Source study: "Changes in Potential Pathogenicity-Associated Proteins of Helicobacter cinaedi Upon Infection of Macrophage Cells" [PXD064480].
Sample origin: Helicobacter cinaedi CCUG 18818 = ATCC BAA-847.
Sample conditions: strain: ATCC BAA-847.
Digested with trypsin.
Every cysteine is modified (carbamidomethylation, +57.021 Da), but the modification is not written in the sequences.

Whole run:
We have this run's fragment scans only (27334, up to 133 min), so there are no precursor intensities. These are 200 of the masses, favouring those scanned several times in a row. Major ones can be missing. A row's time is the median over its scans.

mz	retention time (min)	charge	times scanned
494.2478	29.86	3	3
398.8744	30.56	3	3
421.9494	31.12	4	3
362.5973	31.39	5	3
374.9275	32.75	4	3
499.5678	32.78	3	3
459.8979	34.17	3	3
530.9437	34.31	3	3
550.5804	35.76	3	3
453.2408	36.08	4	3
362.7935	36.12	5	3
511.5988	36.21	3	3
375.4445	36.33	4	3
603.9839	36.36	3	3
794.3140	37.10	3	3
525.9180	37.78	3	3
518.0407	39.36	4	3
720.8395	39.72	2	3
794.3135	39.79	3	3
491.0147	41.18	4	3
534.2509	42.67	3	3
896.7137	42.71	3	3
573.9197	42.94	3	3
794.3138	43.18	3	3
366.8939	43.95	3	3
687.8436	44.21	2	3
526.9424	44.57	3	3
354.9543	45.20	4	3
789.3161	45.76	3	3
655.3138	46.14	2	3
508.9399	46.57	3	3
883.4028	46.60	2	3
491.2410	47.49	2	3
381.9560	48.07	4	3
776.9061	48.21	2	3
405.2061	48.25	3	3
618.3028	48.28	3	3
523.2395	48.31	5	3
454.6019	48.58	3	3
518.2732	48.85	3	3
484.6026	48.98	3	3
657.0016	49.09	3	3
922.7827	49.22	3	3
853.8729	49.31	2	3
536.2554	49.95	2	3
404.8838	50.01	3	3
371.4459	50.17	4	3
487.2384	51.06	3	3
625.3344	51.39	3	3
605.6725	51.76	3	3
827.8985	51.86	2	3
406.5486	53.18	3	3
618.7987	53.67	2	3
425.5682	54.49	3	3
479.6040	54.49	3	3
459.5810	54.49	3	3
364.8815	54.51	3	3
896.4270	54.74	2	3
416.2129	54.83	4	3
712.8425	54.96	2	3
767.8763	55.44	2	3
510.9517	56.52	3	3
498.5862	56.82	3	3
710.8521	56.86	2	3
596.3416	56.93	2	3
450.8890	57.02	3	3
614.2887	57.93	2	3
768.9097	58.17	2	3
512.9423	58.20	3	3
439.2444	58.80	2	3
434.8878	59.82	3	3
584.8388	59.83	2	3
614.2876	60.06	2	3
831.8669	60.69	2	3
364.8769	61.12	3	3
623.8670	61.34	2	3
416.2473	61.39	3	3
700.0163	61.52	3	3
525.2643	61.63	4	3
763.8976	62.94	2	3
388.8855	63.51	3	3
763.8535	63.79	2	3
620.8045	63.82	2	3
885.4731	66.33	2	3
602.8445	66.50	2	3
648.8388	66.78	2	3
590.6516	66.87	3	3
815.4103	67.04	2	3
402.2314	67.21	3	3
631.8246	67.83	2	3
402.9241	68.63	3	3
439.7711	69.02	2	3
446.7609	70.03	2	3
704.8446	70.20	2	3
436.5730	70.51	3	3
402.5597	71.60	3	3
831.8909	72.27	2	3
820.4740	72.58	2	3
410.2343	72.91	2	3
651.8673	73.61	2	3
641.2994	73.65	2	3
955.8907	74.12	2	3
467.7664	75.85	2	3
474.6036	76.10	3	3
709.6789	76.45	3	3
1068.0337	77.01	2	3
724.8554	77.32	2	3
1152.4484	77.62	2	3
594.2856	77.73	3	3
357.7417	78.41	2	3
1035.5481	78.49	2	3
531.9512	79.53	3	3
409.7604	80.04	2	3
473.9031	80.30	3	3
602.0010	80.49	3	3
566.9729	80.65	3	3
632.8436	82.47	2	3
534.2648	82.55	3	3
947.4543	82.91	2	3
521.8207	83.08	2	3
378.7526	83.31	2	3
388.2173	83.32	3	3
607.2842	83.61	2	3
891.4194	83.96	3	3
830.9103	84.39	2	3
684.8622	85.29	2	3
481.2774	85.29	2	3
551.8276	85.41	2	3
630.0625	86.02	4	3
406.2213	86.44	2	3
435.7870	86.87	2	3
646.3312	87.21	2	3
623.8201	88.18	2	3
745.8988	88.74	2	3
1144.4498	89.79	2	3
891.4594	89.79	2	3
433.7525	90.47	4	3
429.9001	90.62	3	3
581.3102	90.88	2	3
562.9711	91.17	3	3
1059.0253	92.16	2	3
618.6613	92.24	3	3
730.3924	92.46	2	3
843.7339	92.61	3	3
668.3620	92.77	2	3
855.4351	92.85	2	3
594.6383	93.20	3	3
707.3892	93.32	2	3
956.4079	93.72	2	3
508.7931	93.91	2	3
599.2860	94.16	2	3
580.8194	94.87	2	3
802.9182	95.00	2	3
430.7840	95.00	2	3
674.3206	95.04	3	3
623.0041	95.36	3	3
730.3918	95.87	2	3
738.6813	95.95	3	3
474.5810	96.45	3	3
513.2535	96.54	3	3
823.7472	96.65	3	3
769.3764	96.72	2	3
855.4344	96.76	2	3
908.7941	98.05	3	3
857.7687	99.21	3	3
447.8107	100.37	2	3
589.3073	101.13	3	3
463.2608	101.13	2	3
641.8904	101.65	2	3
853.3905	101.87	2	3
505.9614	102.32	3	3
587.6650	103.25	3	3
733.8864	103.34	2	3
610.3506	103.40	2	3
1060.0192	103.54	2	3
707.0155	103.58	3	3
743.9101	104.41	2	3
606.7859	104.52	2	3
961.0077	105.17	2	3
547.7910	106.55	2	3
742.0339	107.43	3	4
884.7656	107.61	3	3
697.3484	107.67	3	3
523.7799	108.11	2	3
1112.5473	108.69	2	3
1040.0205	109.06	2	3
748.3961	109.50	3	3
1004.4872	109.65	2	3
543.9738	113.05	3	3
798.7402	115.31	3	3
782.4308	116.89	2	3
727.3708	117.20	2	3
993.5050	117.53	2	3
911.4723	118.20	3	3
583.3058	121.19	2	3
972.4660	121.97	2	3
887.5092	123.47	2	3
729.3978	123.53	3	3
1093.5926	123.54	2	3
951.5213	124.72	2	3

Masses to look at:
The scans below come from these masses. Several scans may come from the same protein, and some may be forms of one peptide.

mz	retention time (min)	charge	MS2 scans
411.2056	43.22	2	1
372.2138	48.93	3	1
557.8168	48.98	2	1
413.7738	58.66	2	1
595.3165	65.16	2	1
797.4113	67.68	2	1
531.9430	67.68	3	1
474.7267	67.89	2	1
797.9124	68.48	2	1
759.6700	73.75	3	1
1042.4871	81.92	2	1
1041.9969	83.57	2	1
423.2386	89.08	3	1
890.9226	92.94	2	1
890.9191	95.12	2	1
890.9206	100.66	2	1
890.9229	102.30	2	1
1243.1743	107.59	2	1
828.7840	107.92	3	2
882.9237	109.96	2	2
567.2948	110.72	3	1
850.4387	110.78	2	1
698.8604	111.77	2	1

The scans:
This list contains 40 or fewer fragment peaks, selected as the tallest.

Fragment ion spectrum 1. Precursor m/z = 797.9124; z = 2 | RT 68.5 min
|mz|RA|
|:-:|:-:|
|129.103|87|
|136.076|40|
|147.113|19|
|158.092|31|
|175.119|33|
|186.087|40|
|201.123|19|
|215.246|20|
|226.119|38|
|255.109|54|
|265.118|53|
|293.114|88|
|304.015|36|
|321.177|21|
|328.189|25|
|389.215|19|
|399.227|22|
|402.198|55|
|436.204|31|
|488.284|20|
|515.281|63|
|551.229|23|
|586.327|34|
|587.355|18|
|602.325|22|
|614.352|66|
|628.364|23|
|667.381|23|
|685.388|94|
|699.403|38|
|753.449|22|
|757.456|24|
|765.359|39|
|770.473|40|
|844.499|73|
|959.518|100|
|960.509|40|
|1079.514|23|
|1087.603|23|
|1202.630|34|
Peptide: YEVDKDSGLVVVDR picked at isotope +1 (99%)
From: Inorganic pyrophosphatase (ppa, A0ABN0BBK3)
Marked peaks: 136.076: imm(Y), 158.092: y1-17, 175.119: y1, 265.118: a2, 293.114: b2, 389.215: y3, 488.284: y4, 587.355: y5, 757.456: y7, 844.499: y8, 959.518: y9, 1087.603: y10, 1202.630: y11

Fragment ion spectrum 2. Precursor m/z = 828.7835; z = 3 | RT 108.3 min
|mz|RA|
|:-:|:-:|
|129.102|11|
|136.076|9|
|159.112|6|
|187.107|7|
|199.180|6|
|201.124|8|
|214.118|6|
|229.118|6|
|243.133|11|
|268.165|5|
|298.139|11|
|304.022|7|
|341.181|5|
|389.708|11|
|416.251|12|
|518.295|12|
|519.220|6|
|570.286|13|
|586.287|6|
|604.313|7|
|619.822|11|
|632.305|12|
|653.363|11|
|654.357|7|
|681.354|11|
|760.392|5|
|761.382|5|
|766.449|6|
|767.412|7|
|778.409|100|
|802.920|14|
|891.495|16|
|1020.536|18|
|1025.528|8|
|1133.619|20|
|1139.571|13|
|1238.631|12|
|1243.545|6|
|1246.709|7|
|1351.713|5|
Peptide: VSVGENPDKVNVIIEIPYGSNIK (99%)
From: Inorganic pyrophosphatase (ppa, A0ABN0BBK3)
Marked peaks: 129.102: y1-18, 136.076: imm(Y), 159.112: a2, 187.107: b2, 214.118: int. VN, 243.133: int. IE, 268.165: b3-18, 341.181: y6(2+), 389.708: y7(2+), 518.295: y5, 519.220: int. PYGSN, 570.286: b11(2+), 586.287: b6, 619.822: b12(2+), 632.305: int. PYGSNI, 653.363: int. PDKVNV, 681.354: y6, 760.392: y7-18, 761.382: y7-17, 778.409: y7, 891.495: y8, 1020.536: y9, 1025.528: b10, 1133.619: y10, 1139.571: b11, 1238.631: b12, 1246.709: y11, 1351.713: b13

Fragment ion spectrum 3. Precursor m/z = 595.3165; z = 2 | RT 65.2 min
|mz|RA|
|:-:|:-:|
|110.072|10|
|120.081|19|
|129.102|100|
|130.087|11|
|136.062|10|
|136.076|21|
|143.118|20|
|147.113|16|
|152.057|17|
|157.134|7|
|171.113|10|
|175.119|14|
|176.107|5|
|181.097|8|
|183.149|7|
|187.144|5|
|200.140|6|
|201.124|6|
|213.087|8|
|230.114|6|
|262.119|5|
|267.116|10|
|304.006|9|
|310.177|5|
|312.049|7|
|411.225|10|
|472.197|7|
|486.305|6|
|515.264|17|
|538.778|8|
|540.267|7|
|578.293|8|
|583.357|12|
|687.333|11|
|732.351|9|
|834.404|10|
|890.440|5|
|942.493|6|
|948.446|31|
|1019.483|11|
Peptide: IKNFFETYK (99%)
From: Inorganic pyrophosphatase (ppa, A0ABN0BBK3)
Marked peaks: 120.081: imm(F), 129.102: y1-18, 130.087: y1-17, 136.076: imm(Y), 147.113: y1, 310.177: y2, 411.225: y3, 538.778: y8(2+), 540.267: y4, 687.333: y5, 834.404: y6, 948.446: y7

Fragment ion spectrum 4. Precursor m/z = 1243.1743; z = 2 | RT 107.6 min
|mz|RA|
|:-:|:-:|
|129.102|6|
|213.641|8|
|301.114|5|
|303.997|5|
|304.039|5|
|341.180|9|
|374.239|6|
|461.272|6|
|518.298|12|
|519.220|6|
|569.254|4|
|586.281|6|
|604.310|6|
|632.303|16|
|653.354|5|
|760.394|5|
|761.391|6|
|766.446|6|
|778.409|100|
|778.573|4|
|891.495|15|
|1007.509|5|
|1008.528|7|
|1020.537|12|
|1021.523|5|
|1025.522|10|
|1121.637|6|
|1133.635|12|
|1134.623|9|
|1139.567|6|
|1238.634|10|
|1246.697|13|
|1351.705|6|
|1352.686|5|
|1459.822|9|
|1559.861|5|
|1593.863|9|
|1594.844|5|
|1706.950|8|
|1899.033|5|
Peptide: VSVGENPDKVNVIIEIPYGSNIK picked at isotope +1 (99%)
From: Inorganic pyrophosphatase (ppa, A0ABN0BBK3)
Marked peaks: 129.102: y1-18, 301.114: int. GEN, 341.180: int. PDK, 374.239: y3, 461.272: y4, 518.298: y5, 519.220: int. PYGSN, 569.254: b6-17, 586.281: b6, 632.303: int. PYGSNI, 760.394: y7-18, 761.391: y7-17, 778.409: y7, 891.495: y8, 1007.509: b10-18, 1020.537: y9, 1025.522: b10, 1133.635: y10, 1139.567: b11, 1238.634: b12, 1246.697: y11, 1351.705: b13, 1459.822: y13, 1593.863: b15, 1706.950: b16, 1899.033: y17

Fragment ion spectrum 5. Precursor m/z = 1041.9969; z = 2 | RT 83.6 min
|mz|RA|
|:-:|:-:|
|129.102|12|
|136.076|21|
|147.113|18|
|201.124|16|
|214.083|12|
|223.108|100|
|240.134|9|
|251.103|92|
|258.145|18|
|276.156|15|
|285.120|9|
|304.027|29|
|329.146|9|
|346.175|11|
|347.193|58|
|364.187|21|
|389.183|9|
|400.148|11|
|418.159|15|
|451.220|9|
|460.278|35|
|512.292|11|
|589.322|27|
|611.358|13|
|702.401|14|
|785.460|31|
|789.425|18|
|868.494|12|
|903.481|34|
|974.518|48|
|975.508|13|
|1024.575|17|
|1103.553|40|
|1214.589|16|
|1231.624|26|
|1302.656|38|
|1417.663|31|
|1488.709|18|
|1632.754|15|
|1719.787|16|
Peptide: SYLSGSADAQEANSLEIAEK (99%)
From: Molybdopterin synthase catalytic subunit (HCCG_01477, A0ABN0BBP5)
Marked peaks: 129.102: y1-18, 136.076: imm(Y), 147.113: y1, 201.124: int. LS, 223.108: a2, 251.103: b2, 258.145: y2-18, 276.156: y2, 329.146: int. AQE, 346.175: b3-18, 347.193: y3, 364.187: b3, 451.220: b4, 460.278: y4, 589.322: y5, 702.401: y6, 789.425: y7, 903.481: y8, 974.518: y9, 1103.553: y10, 1214.589: y11-17, 1231.624: y11, 1302.656: y12, 1417.663: y13, 1488.709: y14, 1632.754: y16, 1719.787: y17

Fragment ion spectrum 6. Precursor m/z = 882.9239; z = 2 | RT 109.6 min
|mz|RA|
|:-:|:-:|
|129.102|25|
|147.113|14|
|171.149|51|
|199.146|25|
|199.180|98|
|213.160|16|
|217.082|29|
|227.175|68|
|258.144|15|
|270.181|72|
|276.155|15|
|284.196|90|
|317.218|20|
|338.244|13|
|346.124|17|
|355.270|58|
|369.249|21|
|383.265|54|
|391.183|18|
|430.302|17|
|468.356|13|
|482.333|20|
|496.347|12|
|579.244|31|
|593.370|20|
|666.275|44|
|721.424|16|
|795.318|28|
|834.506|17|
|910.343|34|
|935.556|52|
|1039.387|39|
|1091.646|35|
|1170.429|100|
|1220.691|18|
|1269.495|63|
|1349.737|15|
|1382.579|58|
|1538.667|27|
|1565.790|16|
Peptide: LIGVLVMEDESGMDEK (99%)
From: Inorganic pyrophosphatase (ppa, A0ABN0BBK3)
Marked peaks: 129.102: y1-18, 147.113: y1, 199.180: a2, 213.160: int. VL, 217.082: int. ES, 227.175: b2, 258.144: y2-18, 270.181: int. IGV, 276.155: y2, 284.196: b3, 355.270: a4, 369.249: int. GVLV, 383.265: b4, 391.183: y3, 468.356: a5, 496.347: b5, 579.244: y5, 666.275: y6, 795.318: y7, 910.343: y8, 1039.387: y9, 1170.429: y10, 1269.495: y11, 1382.579: y12, 1538.667: y14
Looks chimeric with: VVSEEEGVTLQYLGIK (2+, m/z 882.48): 199.146: b2, 317.218: y3, 430.302: y4, 721.424: y6, 834.506: y7, 935.556: y8, 1091.646: y10, 1220.691: y11, 1349.737: y12

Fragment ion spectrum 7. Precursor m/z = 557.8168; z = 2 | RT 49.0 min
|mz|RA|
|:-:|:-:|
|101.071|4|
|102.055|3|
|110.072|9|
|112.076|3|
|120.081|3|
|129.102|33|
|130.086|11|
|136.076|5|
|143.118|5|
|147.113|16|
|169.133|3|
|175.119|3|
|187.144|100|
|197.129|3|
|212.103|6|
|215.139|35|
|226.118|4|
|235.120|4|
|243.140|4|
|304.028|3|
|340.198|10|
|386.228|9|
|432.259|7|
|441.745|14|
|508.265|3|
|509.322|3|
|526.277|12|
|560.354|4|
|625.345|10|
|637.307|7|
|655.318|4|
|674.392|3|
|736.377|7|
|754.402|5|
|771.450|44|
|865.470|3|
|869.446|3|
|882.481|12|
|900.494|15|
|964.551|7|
Peptide: TLEPNKWVK (99%)
From: Inorganic pyrophosphatase (ppa, A0ABN0BBK3)
Marked peaks: 102.055: imm(E), 129.102: y1-18, 130.086: y1-17, 147.113: y1, 187.144: a2, 197.129: b2-18, 212.103: int. PN, 215.139: b2, 340.198: int. PNK, 386.228: y6(2+), 432.259: y3, 441.745: y7-18(2+), 526.277: int. PNKW, 560.354: y4, 625.345: int. PNKWV, 674.392: y5, 771.450: y6, 869.446: b7, 882.481: y7-18, 900.494: y7

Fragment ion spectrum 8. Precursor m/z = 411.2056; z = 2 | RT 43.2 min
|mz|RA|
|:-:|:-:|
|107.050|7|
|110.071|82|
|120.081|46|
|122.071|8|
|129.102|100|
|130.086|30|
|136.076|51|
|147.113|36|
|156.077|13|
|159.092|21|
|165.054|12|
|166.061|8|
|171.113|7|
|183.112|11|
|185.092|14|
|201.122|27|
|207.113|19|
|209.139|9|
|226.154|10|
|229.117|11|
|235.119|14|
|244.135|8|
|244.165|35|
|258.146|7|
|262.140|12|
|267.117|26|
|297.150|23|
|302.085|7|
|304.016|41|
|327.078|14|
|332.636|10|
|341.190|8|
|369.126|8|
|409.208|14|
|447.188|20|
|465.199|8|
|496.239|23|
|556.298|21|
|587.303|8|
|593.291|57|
Peptide: IDPSFDK (99%)
From: Inorganic pyrophosphatase (ppa, A0ABN0BBK3)
Marked peaks: 120.081: imm(F), 129.102: y1-18, 130.086: y1-17, 147.113: y1, 201.122: a2, 229.117: b2, 262.140: y2, 297.150: y5(2+), 409.208: y3, 447.188: int. DPSF, 496.239: y4, 593.291: y5

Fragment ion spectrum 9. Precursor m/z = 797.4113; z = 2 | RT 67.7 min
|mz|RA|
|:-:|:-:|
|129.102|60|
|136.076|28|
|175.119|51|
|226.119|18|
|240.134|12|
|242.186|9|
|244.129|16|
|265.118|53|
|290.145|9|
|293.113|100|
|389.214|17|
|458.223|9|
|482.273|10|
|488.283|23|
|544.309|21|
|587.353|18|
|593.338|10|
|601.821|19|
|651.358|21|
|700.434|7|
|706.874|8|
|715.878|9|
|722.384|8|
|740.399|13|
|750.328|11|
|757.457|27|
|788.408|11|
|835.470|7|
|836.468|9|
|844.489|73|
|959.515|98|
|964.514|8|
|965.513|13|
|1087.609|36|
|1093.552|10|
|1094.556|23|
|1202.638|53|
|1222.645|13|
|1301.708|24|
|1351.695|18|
Peptide: YEVDKDSGLVVVDR (99%)
From: Inorganic pyrophosphatase (ppa, A0ABN0BBK3)
Marked peaks: 136.076: imm(Y), 175.119: y1, 244.129: int. DK, 265.118: a2, 290.145: y2, 293.113: b2, 389.214: y3, 458.223: int. VDKD, 488.283: y4, 544.309: y10(2+), 587.353: y5, 601.821: y11(2+), 651.358: y12(2+), 700.434: y6, 706.874: y13-18(2+), 715.878: y13(2+), 750.328: b6, 757.457: y7, 788.408: precursor-18(2+), 844.489: y8, 959.515: y9, 1087.609: y10, 1202.638: y11, 1301.708: y12
Looks chimeric with: LKEKEELESFIAR (2+, m/z 796.44): 242.186: b2, 593.338: y5, 722.384: y6, 835.470: y7, 964.514: y8, 1093.552: y9

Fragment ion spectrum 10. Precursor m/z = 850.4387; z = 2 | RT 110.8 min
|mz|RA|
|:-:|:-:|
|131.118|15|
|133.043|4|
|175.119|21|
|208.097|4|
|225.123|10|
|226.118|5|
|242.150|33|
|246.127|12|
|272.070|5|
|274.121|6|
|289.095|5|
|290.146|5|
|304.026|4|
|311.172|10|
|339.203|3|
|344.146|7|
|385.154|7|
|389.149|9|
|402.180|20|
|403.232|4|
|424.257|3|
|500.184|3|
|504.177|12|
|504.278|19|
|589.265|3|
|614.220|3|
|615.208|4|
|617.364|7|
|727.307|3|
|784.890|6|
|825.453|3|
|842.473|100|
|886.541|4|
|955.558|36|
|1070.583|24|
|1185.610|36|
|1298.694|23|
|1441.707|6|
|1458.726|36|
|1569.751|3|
Peptide: IQCLDDLPQITLDR (99%)
From: Inorganic pyrophosphatase (ppa, A0ABN0BBK3)
Marked peaks: 133.043: imm(C(cam)), 175.119: y1, 225.123: b2-17, 226.118: int. PQ, 242.150: b2, 246.127: int. CL-28, 274.121: int. CL, 289.095: int. QC, 290.146: y2, 339.203: int. LPQ, 344.146: int. LDD, 385.154: b3-17, 389.149: int. CLD, 402.180: b3, 403.232: y3, 504.177: int. CLDD, 504.278: y4, 617.364: y5, 727.307: b6-18, 784.890: y13-18(2+), 825.453: y7-17, 842.473: y7, 955.558: y8, 1070.583: y9, 1185.610: y10, 1298.694: y11, 1441.707: y12-17, 1458.726: y12, 1569.751: y13-17

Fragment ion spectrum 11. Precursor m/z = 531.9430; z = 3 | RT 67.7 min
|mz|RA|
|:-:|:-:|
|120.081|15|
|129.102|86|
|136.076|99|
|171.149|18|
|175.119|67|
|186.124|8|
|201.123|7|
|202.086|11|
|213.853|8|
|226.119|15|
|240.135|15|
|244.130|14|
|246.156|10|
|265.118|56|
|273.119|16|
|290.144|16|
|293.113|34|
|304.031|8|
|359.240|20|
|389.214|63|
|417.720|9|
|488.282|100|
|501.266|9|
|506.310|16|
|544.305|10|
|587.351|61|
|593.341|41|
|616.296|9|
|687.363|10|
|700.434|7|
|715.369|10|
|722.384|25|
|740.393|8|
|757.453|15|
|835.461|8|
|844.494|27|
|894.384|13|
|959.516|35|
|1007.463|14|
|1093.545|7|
The same neutral mass as scan 9, at another charge and at about the same time. Recurring here: that scan's y3, y4, y5, y6, y7, y8, y9 and y10(2+).
Peptide: YEVDKDSGLVVVDR (99%)
From: Inorganic pyrophosphatase (ppa, A0ABN0BBK3)
Marked peaks: 136.076: imm(Y), 175.119: y1, 244.130: int. DK, 265.118: a2, 273.119: y2-17, 290.144: y2, 293.113: b2, 389.214: y3, 488.282: y4, 544.305: y10(2+), 587.351: y5, 700.434: y6, 757.453: y7, 844.494: y8, 894.384: b8, 959.516: y9, 1007.463: b9

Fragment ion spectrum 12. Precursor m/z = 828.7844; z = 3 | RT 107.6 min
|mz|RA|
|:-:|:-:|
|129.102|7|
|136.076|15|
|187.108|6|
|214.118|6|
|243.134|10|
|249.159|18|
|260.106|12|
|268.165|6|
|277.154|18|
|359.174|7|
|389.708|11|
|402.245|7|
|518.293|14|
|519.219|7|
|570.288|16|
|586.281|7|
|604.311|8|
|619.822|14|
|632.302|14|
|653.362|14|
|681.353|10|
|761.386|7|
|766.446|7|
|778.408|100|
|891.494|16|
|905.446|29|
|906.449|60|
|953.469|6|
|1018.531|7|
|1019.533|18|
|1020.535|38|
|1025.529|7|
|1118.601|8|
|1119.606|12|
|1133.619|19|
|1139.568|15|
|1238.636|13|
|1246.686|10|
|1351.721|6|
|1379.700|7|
Same precursor as scan 2. Recurring here: that scan's b13, y5, y6, y7, y7(2+), y8, y9 and y10.
Peptide: VSVGENPDKVNVIIEIPYGSNIK (99%)
From: Inorganic pyrophosphatase (ppa, A0ABN0BBK3)
Marked peaks: 129.102: y1-18, 136.076: imm(Y), 187.108: b2, 214.118: int. VN, 243.134: int. IE, 268.165: b3-18, 389.708: y7(2+), 518.293: y5, 519.219: int. PYGSN, 570.288: b11(2+), 586.281: b6, 619.822: b12(2+), 632.302: int. PYGSNI, 653.362: int. PDKVNV, 681.353: y6, 761.386: y7-17, 778.408: y7, 891.494: y8, 1020.535: y9, 1025.529: b10, 1133.619: y10, 1139.568: b11, 1238.636: b12, 1351.721: b13

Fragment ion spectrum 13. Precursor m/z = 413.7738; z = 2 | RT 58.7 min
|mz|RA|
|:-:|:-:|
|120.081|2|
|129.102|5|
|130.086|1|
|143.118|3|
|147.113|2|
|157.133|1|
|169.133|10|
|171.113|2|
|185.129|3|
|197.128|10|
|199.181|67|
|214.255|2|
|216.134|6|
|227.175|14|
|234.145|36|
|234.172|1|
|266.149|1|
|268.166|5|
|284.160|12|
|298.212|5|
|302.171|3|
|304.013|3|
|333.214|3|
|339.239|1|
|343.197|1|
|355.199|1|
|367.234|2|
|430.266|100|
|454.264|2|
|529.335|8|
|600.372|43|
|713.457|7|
Peptide: LIAVPVSK (99%)
From: Inorganic pyrophosphatase (ppa, A0ABN0BBK3)
Marked peaks: 129.102: y1-18, 130.086: y1-17, 143.118: int. AV-28, 147.113: y1, 157.133: int. IA-28, 169.133: int. VP-28, 171.113: int. AV, 185.129: int. IA, 197.128: int. VP, 199.181: a2, 216.134: y2-18, 227.175: b2, 234.145: y2, 266.149: int. PVS-18, 268.166: int. AVP, 284.160: int. PVS, 298.212: b3, 333.214: y3, 367.234: int. AVPV, 430.266: y4, 529.335: y5, 600.372: y6, 713.457: y7

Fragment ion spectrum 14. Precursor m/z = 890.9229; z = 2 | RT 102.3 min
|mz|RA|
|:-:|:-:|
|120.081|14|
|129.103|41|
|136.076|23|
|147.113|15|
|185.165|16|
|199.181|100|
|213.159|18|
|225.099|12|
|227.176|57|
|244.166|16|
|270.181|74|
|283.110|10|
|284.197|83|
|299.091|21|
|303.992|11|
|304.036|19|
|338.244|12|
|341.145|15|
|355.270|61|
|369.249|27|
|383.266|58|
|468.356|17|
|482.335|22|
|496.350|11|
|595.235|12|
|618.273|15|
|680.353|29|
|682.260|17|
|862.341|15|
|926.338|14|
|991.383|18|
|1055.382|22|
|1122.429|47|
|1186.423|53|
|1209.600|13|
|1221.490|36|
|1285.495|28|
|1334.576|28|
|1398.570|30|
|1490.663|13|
Compared with scan 6, the neutral mass is about 16.00 Da heavier. Recurring here: scan 6's b2, b3, b4, b5 and y1. Shifted by that mass: that scan's y5 to 595.235, y8 to 926.338, y9 to 1055.382, y10 to 1186.423, y11 to 1285.495.
Peptide: LIGVLVMEDESGM[+15.9949]DEK (99%)
From: Inorganic pyrophosphatase (ppa, A0ABN0BBK3)
Marked peaks: 129.103: y1-18, 147.113: y1, 185.165: int. VL-28, 199.181: a2, 213.159: int. VL, 227.176: b2, 270.181: int. IGV, 284.197: b3, 355.270: a4, 369.249: int. GVLV, 383.266: b4, 468.356: a5, 496.350: b5, 595.235: y5, 618.273: y6-64, 862.341: y8-64, 926.338: y8, 991.383: y9-64, 1055.382: y9, 1122.429: y10-64, 1186.423: y10, 1221.490: y11-64, 1285.495: y11, 1334.576: y12-64, 1398.570: y12, 1490.663: y14-64

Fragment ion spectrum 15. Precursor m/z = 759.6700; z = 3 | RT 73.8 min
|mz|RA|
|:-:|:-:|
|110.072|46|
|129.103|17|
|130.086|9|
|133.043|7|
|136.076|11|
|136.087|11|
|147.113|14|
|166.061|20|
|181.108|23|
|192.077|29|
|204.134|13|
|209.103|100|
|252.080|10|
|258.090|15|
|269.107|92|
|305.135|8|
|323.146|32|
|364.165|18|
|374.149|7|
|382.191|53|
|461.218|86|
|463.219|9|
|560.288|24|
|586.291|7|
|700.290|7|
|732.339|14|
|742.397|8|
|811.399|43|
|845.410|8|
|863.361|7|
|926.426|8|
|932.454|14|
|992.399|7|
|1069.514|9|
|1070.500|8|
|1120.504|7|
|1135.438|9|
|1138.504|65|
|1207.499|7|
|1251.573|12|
Peptide: AHNMGAYVCMAHSIGDVPCGK picked at isotope +2 (99%)
From: Molybdopterin synthase catalytic subunit (HCCG_01477, A0ABN0BBP5)
Marked peaks: 110.072: imm(H), 129.103: y1-18, 130.086: y1-17, 133.043: imm(C(cam)), 136.076: imm(Y), 147.113: y1, 181.108: a2, 204.134: y2, 209.103: b2, 258.090: int. PC, 305.135: b3-18, 323.146: b3, 364.165: y3, 374.149: int. NMGA, 461.218: y4, 560.288: y5, 732.339: y7, 845.410: y8, 932.454: y9, 1069.514: y10, 1135.438: b10

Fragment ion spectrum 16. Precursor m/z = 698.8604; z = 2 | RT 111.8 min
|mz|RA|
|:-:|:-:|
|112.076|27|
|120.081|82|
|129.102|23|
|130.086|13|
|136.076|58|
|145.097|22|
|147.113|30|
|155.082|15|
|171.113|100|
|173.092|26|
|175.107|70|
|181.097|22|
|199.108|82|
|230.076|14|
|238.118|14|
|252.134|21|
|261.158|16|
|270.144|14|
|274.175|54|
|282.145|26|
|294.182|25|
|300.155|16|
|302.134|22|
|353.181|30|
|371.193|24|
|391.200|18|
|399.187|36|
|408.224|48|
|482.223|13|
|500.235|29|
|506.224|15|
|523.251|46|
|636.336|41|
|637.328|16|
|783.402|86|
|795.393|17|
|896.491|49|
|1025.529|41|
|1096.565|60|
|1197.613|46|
Peptide: TPTAEIFLDNFK picked at isotope +1 (99%)
From: Molybdopterin synthase catalytic subunit (HCCG_01477, A0ABN0BBP5)
Marked peaks: 120.081: imm(F), 129.102: y1-18, 130.086: y1-17, 145.097: int. TA-28, 147.113: y1, 155.082: int. TA-18, 171.113: a2, 173.092: int. TA, 181.097: b2-18, 199.108: b2, 230.076: int. DN, 252.134: int. PTA-18, 261.158: int. IF, 270.144: int. PTA, 282.145: b3-18, 294.182: y2, 300.155: b3, 302.134: int. TAE, 353.181: b4-18, 371.193: b4, 391.200: y3-17, 399.187: int. PTAE, 408.224: y3, 482.223: b5-18, 500.235: b5, 506.224: y4-17, 523.251: y4, 636.336: y5, 783.402: y6, 896.491: y7, 1025.529: y8, 1096.565: y9, 1197.613: y10

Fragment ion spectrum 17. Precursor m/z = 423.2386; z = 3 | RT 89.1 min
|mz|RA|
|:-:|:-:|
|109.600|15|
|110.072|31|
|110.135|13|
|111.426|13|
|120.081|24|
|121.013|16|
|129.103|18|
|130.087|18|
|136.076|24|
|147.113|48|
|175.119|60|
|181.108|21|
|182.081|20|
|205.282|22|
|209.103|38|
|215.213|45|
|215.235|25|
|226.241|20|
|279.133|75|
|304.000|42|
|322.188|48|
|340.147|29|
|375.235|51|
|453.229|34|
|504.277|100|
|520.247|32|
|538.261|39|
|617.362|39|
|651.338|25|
Peptide: AHISEILESLR (99%)
From: tRNA pseudouridine synthase B (truB, A0ABN0BCY7)
Marked peaks: 110.072: imm(H), 175.119: y1, 181.108: a2, 209.103: b2, 322.188: b3, 375.235: y3, 504.277: y4, 520.247: b5-18, 538.261: b5, 617.362: y5

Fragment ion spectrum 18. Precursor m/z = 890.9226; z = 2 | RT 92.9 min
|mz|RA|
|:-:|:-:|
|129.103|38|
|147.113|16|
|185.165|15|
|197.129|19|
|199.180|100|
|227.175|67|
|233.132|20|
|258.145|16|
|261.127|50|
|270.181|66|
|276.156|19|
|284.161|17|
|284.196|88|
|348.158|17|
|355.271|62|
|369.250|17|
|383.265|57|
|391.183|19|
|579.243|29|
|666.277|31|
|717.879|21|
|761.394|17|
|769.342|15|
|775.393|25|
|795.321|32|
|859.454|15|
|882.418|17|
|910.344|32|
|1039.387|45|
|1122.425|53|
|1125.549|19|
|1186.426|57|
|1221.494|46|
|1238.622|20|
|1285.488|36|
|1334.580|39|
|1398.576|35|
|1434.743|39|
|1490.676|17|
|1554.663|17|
Same precursor as scan 14, but 9 min earlier. A modification may sit on another residue here, which would move the fragments between the two sites. The peaks in common include scan 14's b2, b3, b4, y1, y10, y11 and y12.
Peptide: LIGVLVM[+15.9949]EDESGMDEK (99%)
From: Inorganic pyrophosphatase (ppa, A0ABN0BBK3)
Marked peaks: 129.103: y1-18, 147.113: y1, 199.180: a2, 227.175: b2, 258.145: y2-18, 270.181: int. IGV, 276.156: y2, 284.196: b3, 355.271: a4, 369.250: int. GVLV, 383.265: b4, 391.183: y3, 579.243: y5, 666.277: y6, 795.321: y7, 910.344: y8, 1039.387: y9, 1122.425: y10-64, 1186.426: y10, 1221.494: y11-64, 1285.488: y11, 1334.580: y12-64, 1398.576: y12, 1490.676: y14-64, 1554.663: y14
Looks chimeric with: M[+15.9949]LSPVIDKLAEDYSGK (2+, m/z 891.45): 261.127: b2, 348.158: b3, 882.418: y8, 1125.549: y10, 1238.622: y11, 1434.743: y13

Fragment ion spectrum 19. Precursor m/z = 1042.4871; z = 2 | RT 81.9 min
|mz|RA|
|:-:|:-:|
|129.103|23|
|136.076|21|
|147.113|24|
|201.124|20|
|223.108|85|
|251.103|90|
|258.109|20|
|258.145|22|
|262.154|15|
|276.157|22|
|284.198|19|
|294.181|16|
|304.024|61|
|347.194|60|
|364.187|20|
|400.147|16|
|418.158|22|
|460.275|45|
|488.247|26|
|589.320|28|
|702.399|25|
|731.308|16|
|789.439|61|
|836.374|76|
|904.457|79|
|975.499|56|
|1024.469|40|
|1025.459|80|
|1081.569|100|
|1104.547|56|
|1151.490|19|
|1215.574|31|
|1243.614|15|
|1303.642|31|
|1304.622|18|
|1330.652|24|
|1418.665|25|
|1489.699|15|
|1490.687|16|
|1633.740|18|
Compared with scan 5, this peptide measures about 0.98 Da heavier. The peaks in common include that scan's b3, y1, y2, y3, y4, y5, y6 and y7. Shifted by that mass: that scan's y8 to 904.457, y9 to 975.499, y10 to 1104.547, y12 to 1303.642, y13 to 1418.665.
Peptide: SYLSGSADAQEAN[+0.9840]SLEIAEK (99%)
From: Molybdopterin synthase catalytic subunit (HCCG_01477, A0ABN0BBP5)
Marked peaks: 129.103: y1-18, 136.076: imm(Y), 147.113: y1, 201.124: int. LS, 223.108: a2, 251.103: b2, 258.109: int. QE, 258.145: y2-18, 276.157: y2, 347.194: y3, 364.187: b3, 460.275: y4, 589.320: y5, 702.399: y6, 789.439: y7, 904.457: y8, 975.499: y9, 1104.547: y10, 1215.574: y11-17, 1303.642: y12, 1418.665: y13, 1489.699: y14, 1633.740: y16

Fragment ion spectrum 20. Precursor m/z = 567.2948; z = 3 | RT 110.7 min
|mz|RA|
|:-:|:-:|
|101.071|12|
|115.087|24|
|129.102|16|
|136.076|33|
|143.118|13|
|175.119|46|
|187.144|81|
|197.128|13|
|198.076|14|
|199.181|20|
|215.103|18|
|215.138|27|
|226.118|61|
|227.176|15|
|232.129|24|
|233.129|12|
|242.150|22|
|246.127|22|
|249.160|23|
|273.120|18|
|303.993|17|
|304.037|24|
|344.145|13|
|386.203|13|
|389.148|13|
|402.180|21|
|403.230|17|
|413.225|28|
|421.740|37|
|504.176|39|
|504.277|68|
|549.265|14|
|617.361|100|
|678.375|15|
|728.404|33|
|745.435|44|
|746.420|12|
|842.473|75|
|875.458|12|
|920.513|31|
The same neutral mass as scan 10, in a different charge state and at about the same time. Recurring here: scan 10's b2, b3, y1, y3, y4, y5 and y7.
Peptide: IQCLDDLPQITLDR (99%)
From: Inorganic pyrophosphatase (ppa, A0ABN0BBK3)
Marked peaks: 101.071: imm(Q), 175.119: y1, 187.144: int. IT-28, 197.128: int. IT-18, 215.138: int. IT, 226.118: int. PQ, 242.150: b2, 273.120: y2-17, 344.145: int. LDD, 386.203: y3-17, 389.148: int. CLD, 402.180: b3, 403.230: y3, 413.225: y7-17(2+), 421.740: y7(2+), 504.176: int. CLDD, 504.277: y4, 617.361: y5, 842.473: y7

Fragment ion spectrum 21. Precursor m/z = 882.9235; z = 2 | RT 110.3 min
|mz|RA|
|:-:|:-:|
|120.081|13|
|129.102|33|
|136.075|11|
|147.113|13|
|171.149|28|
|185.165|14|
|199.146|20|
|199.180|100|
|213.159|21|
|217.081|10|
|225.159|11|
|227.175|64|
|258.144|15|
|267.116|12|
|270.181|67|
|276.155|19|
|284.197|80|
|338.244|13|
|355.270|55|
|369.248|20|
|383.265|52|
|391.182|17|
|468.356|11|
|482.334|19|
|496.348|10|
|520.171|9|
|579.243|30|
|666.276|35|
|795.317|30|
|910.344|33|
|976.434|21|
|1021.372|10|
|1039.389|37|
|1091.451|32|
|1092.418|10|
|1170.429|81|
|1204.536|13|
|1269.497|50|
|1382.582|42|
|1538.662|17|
The same precursor as scan 6. The peaks in common include scan 6's y6, y7, y8, y9, y10, y11, y12 and y14.
Peptide: LIGVLVMEDESGMDEK (99%)
From: Inorganic pyrophosphatase (ppa, A0ABN0BBK3)
Marked peaks: 129.102: y1-18, 147.113: y1, 185.165: int. VL-28, 199.180: a2, 213.159: int. VL, 217.081: int. ES, 227.175: b2, 258.144: y2-18, 270.181: int. IGV, 276.155: y2, 284.197: b3, 355.270: a4, 369.248: int. GVLV, 383.265: b4, 391.182: y3, 468.356: a5, 496.348: b5, 579.243: y5, 666.276: y6, 795.317: y7, 910.344: y8, 1021.372: y9-18, 1039.389: y9, 1170.429: y10, 1269.497: y11, 1382.582: y12, 1538.662: y14

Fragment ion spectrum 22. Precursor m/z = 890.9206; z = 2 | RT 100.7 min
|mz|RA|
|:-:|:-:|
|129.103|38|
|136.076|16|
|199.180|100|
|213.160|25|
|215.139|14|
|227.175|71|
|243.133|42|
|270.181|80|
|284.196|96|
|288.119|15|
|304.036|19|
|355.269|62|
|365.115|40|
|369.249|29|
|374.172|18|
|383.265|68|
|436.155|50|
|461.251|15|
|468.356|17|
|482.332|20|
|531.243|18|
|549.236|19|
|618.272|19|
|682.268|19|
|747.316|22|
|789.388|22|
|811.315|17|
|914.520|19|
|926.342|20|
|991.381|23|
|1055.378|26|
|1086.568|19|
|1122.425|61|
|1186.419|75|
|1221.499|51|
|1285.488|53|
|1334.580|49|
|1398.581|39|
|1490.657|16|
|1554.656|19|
The same precursor as scan 18, but 8 min later. A modification may sit on another residue here, which would move the fragments between the two sites. The peaks in common include that scan's b2, b3, b4, y10, y11, y12 and y14.
Peptide: LIGVLVMEDESGM[+15.9949]DEK (99%)
From: Inorganic pyrophosphatase (ppa, A0ABN0BBK3)
Marked peaks: 129.103: y1-18, 199.180: a2, 213.160: int. VL, 227.175: b2, 270.181: int. IGV, 284.196: b3, 355.269: a4, 369.249: int. GVLV, 383.265: b4, 531.243: y5-64, 618.272: y6-64, 682.268: y6, 747.316: y7-64, 811.315: y7, 926.342: y8, 991.381: y9-64, 1055.378: y9, 1122.425: y10-64, 1186.419: y10, 1285.488: y11, 1334.580: y12-64, 1398.581: y12, 1490.657: y14-64, 1554.656: y14

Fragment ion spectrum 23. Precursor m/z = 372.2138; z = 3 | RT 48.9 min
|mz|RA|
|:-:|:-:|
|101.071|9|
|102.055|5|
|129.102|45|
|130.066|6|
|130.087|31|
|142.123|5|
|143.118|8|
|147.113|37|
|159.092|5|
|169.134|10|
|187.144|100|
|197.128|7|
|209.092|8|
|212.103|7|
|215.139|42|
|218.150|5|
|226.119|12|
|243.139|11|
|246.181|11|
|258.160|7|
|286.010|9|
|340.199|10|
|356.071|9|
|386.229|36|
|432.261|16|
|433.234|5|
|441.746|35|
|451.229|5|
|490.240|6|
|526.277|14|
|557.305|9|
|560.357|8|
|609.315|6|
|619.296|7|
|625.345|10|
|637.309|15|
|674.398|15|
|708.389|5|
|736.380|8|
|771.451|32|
The same neutral mass as scan 7, in a different charge state and at about the same time. The peaks in common include scan 7's b2, y1, y3, y4, y5, y6 and y6(2+).
Peptide: TLEPNKWVK (99%)
From: Inorganic pyrophosphatase (ppa, A0ABN0BBK3)
Marked peaks: 102.055: imm(E), 129.102: y1-18, 130.087: y1-17, 147.113: y1, 159.092: imm(W), 187.144: a2, 197.128: b2-18, 212.103: int. PN, 215.139: b2, 246.181: y2, 340.199: int. PNK, 386.229: y6(2+), 432.261: y3, 441.746: y7-18(2+), 526.277: int. PNKW, 560.357: y4, 625.345: int. PNKWV, 674.398: y5, 771.451: y6

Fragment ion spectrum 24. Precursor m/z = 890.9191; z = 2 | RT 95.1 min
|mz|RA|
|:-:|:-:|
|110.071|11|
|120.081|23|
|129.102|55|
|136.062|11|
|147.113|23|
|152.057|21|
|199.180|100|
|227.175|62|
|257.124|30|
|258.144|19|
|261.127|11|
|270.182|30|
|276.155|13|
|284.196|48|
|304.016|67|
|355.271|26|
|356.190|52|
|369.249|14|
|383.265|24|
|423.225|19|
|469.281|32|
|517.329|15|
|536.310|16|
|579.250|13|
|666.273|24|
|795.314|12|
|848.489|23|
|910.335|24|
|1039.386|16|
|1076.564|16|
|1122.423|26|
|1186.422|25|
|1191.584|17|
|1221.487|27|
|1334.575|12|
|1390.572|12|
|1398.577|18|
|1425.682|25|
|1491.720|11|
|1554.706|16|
Same precursor as scan 22, but 6 min earlier. A modification may sit on another residue here, which would move the fragments between the two sites. The peaks in common include that scan's b2, b3, b4, y10 and y12.
Peptide: LIGVLVM[+15.9949]EDESGMDEK (99%)
From: Inorganic pyrophosphatase (ppa, A0ABN0BBK3)
Marked peaks: 129.102: y1-18, 147.113: y1, 199.180: a2, 227.175: b2, 258.144: y2-18, 270.182: int. IGV, 276.155: y2, 284.196: b3, 355.271: a4, 369.249: int. GVLV, 383.265: b4, 579.250: y5, 666.273: y6, 795.314: y7, 910.335: y8, 1039.386: y9, 1122.423: y10-64, 1186.422: y10, 1221.487: y11-64, 1334.575: y12-64, 1398.577: y12

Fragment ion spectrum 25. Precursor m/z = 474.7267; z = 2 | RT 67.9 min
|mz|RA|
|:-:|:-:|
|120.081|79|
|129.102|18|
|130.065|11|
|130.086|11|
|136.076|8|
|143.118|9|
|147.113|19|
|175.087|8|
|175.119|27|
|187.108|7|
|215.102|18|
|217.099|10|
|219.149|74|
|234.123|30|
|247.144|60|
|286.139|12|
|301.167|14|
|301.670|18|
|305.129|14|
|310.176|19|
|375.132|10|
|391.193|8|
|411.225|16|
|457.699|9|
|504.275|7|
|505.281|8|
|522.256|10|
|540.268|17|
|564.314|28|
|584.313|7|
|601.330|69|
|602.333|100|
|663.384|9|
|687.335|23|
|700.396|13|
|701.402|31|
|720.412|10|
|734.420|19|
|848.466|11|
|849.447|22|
Compared with scan 3, the neutral mass is about 241.18 Da lighter. Shared peaks include that scan's y1, y2, y3, y4 and y5.
Peptide: NFFETYK (99%)
From: Inorganic pyrophosphatase (ppa, A0ABN0BBK3)
Marked peaks: 120.081: imm(F), 129.102: y1-18, 130.086: y1-17, 136.076: imm(Y), 147.113: y1, 234.123: a2, 310.176: y2, 411.225: y3, 522.256: y4-18, 540.268: y4, 687.335: y5

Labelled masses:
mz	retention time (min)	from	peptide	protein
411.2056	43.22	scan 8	IDPSFDK	ppa
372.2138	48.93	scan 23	TLEPNKWVK	ppa
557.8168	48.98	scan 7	TLEPNKWVK	ppa
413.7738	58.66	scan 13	LIAVPVSK	ppa
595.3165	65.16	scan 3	IKNFFETYK	ppa
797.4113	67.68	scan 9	YEVDKDSGLVVVDR	ppa
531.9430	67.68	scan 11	YEVDKDSGLVVVDR	ppa
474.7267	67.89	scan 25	NFFETYK	ppa
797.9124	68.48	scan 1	YEVDKDSGLVVVDR picked at isotope +1	ppa
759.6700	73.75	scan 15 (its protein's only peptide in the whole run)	AHNMGAYVCMAHSIGDVPCGK picked at isotope +2	Molybdopterin synthase catalytic subunit (A0ABN0BBP5) (rests on one peptide)
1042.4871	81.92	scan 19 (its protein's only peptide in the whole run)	SYLSGSADAQEAN[+0.9840]SLEIAEK	Molybdopterin synthase catalytic subunit (A0ABN0BBP5) (rests on one peptide)
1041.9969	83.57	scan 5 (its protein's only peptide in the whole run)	SYLSGSADAQEANSLEIAEK	Molybdopterin synthase catalytic subunit (A0ABN0BBP5) (rests on one peptide)
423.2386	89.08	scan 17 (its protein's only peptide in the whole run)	AHISEILESLR	truB (rests on one peptide)
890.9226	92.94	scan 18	LIGVLVM[+15.9949]EDESGMDEK	ppa
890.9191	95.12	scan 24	LIGVLVM[+15.9949]EDESGMDEK	ppa
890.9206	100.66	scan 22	LIGVLVMEDESGM[+15.9949]DEK	ppa
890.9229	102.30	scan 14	LIGVLVMEDESGM[+15.9949]DEK	ppa
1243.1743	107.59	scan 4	VSVGENPDKVNVIIEIPYGSNIK picked at isotope +1	ppa
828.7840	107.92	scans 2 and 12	VSVGENPDKVNVIIEIPYGSNIK	ppa
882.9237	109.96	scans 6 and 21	LIGVLVMEDESGMDEK	ppa
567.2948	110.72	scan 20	IQCLDDLPQITLDR	ppa
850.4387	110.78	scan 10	IQCLDDLPQITLDR	ppa
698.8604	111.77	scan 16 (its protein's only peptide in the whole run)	TPTAEIFLDNFK picked at isotope +1	Molybdopterin synthase catalytic subunit (A0ABN0BBP5) (rests on one peptide)

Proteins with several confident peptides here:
- Scans 1, 2, 3, 4, 6, 7, 8, 9, 10, 11, 12, 13, 14, 18, 20, 21, 22, 23, 24 and 25: 9 peptides of Inorganic pyrophosphatase (ppa, A0ABN0BBK3). These scans cover residues 6-42 and 88-150 of its 173 residues.
- Scans 5, 15, 16 and 19: 3 peptides of Molybdopterin synthase catalytic subunit (HCCG_01477, A0ABN0BBP5). These scans cover residues 54-65, 74-93 and 126-146 of its 206 residues.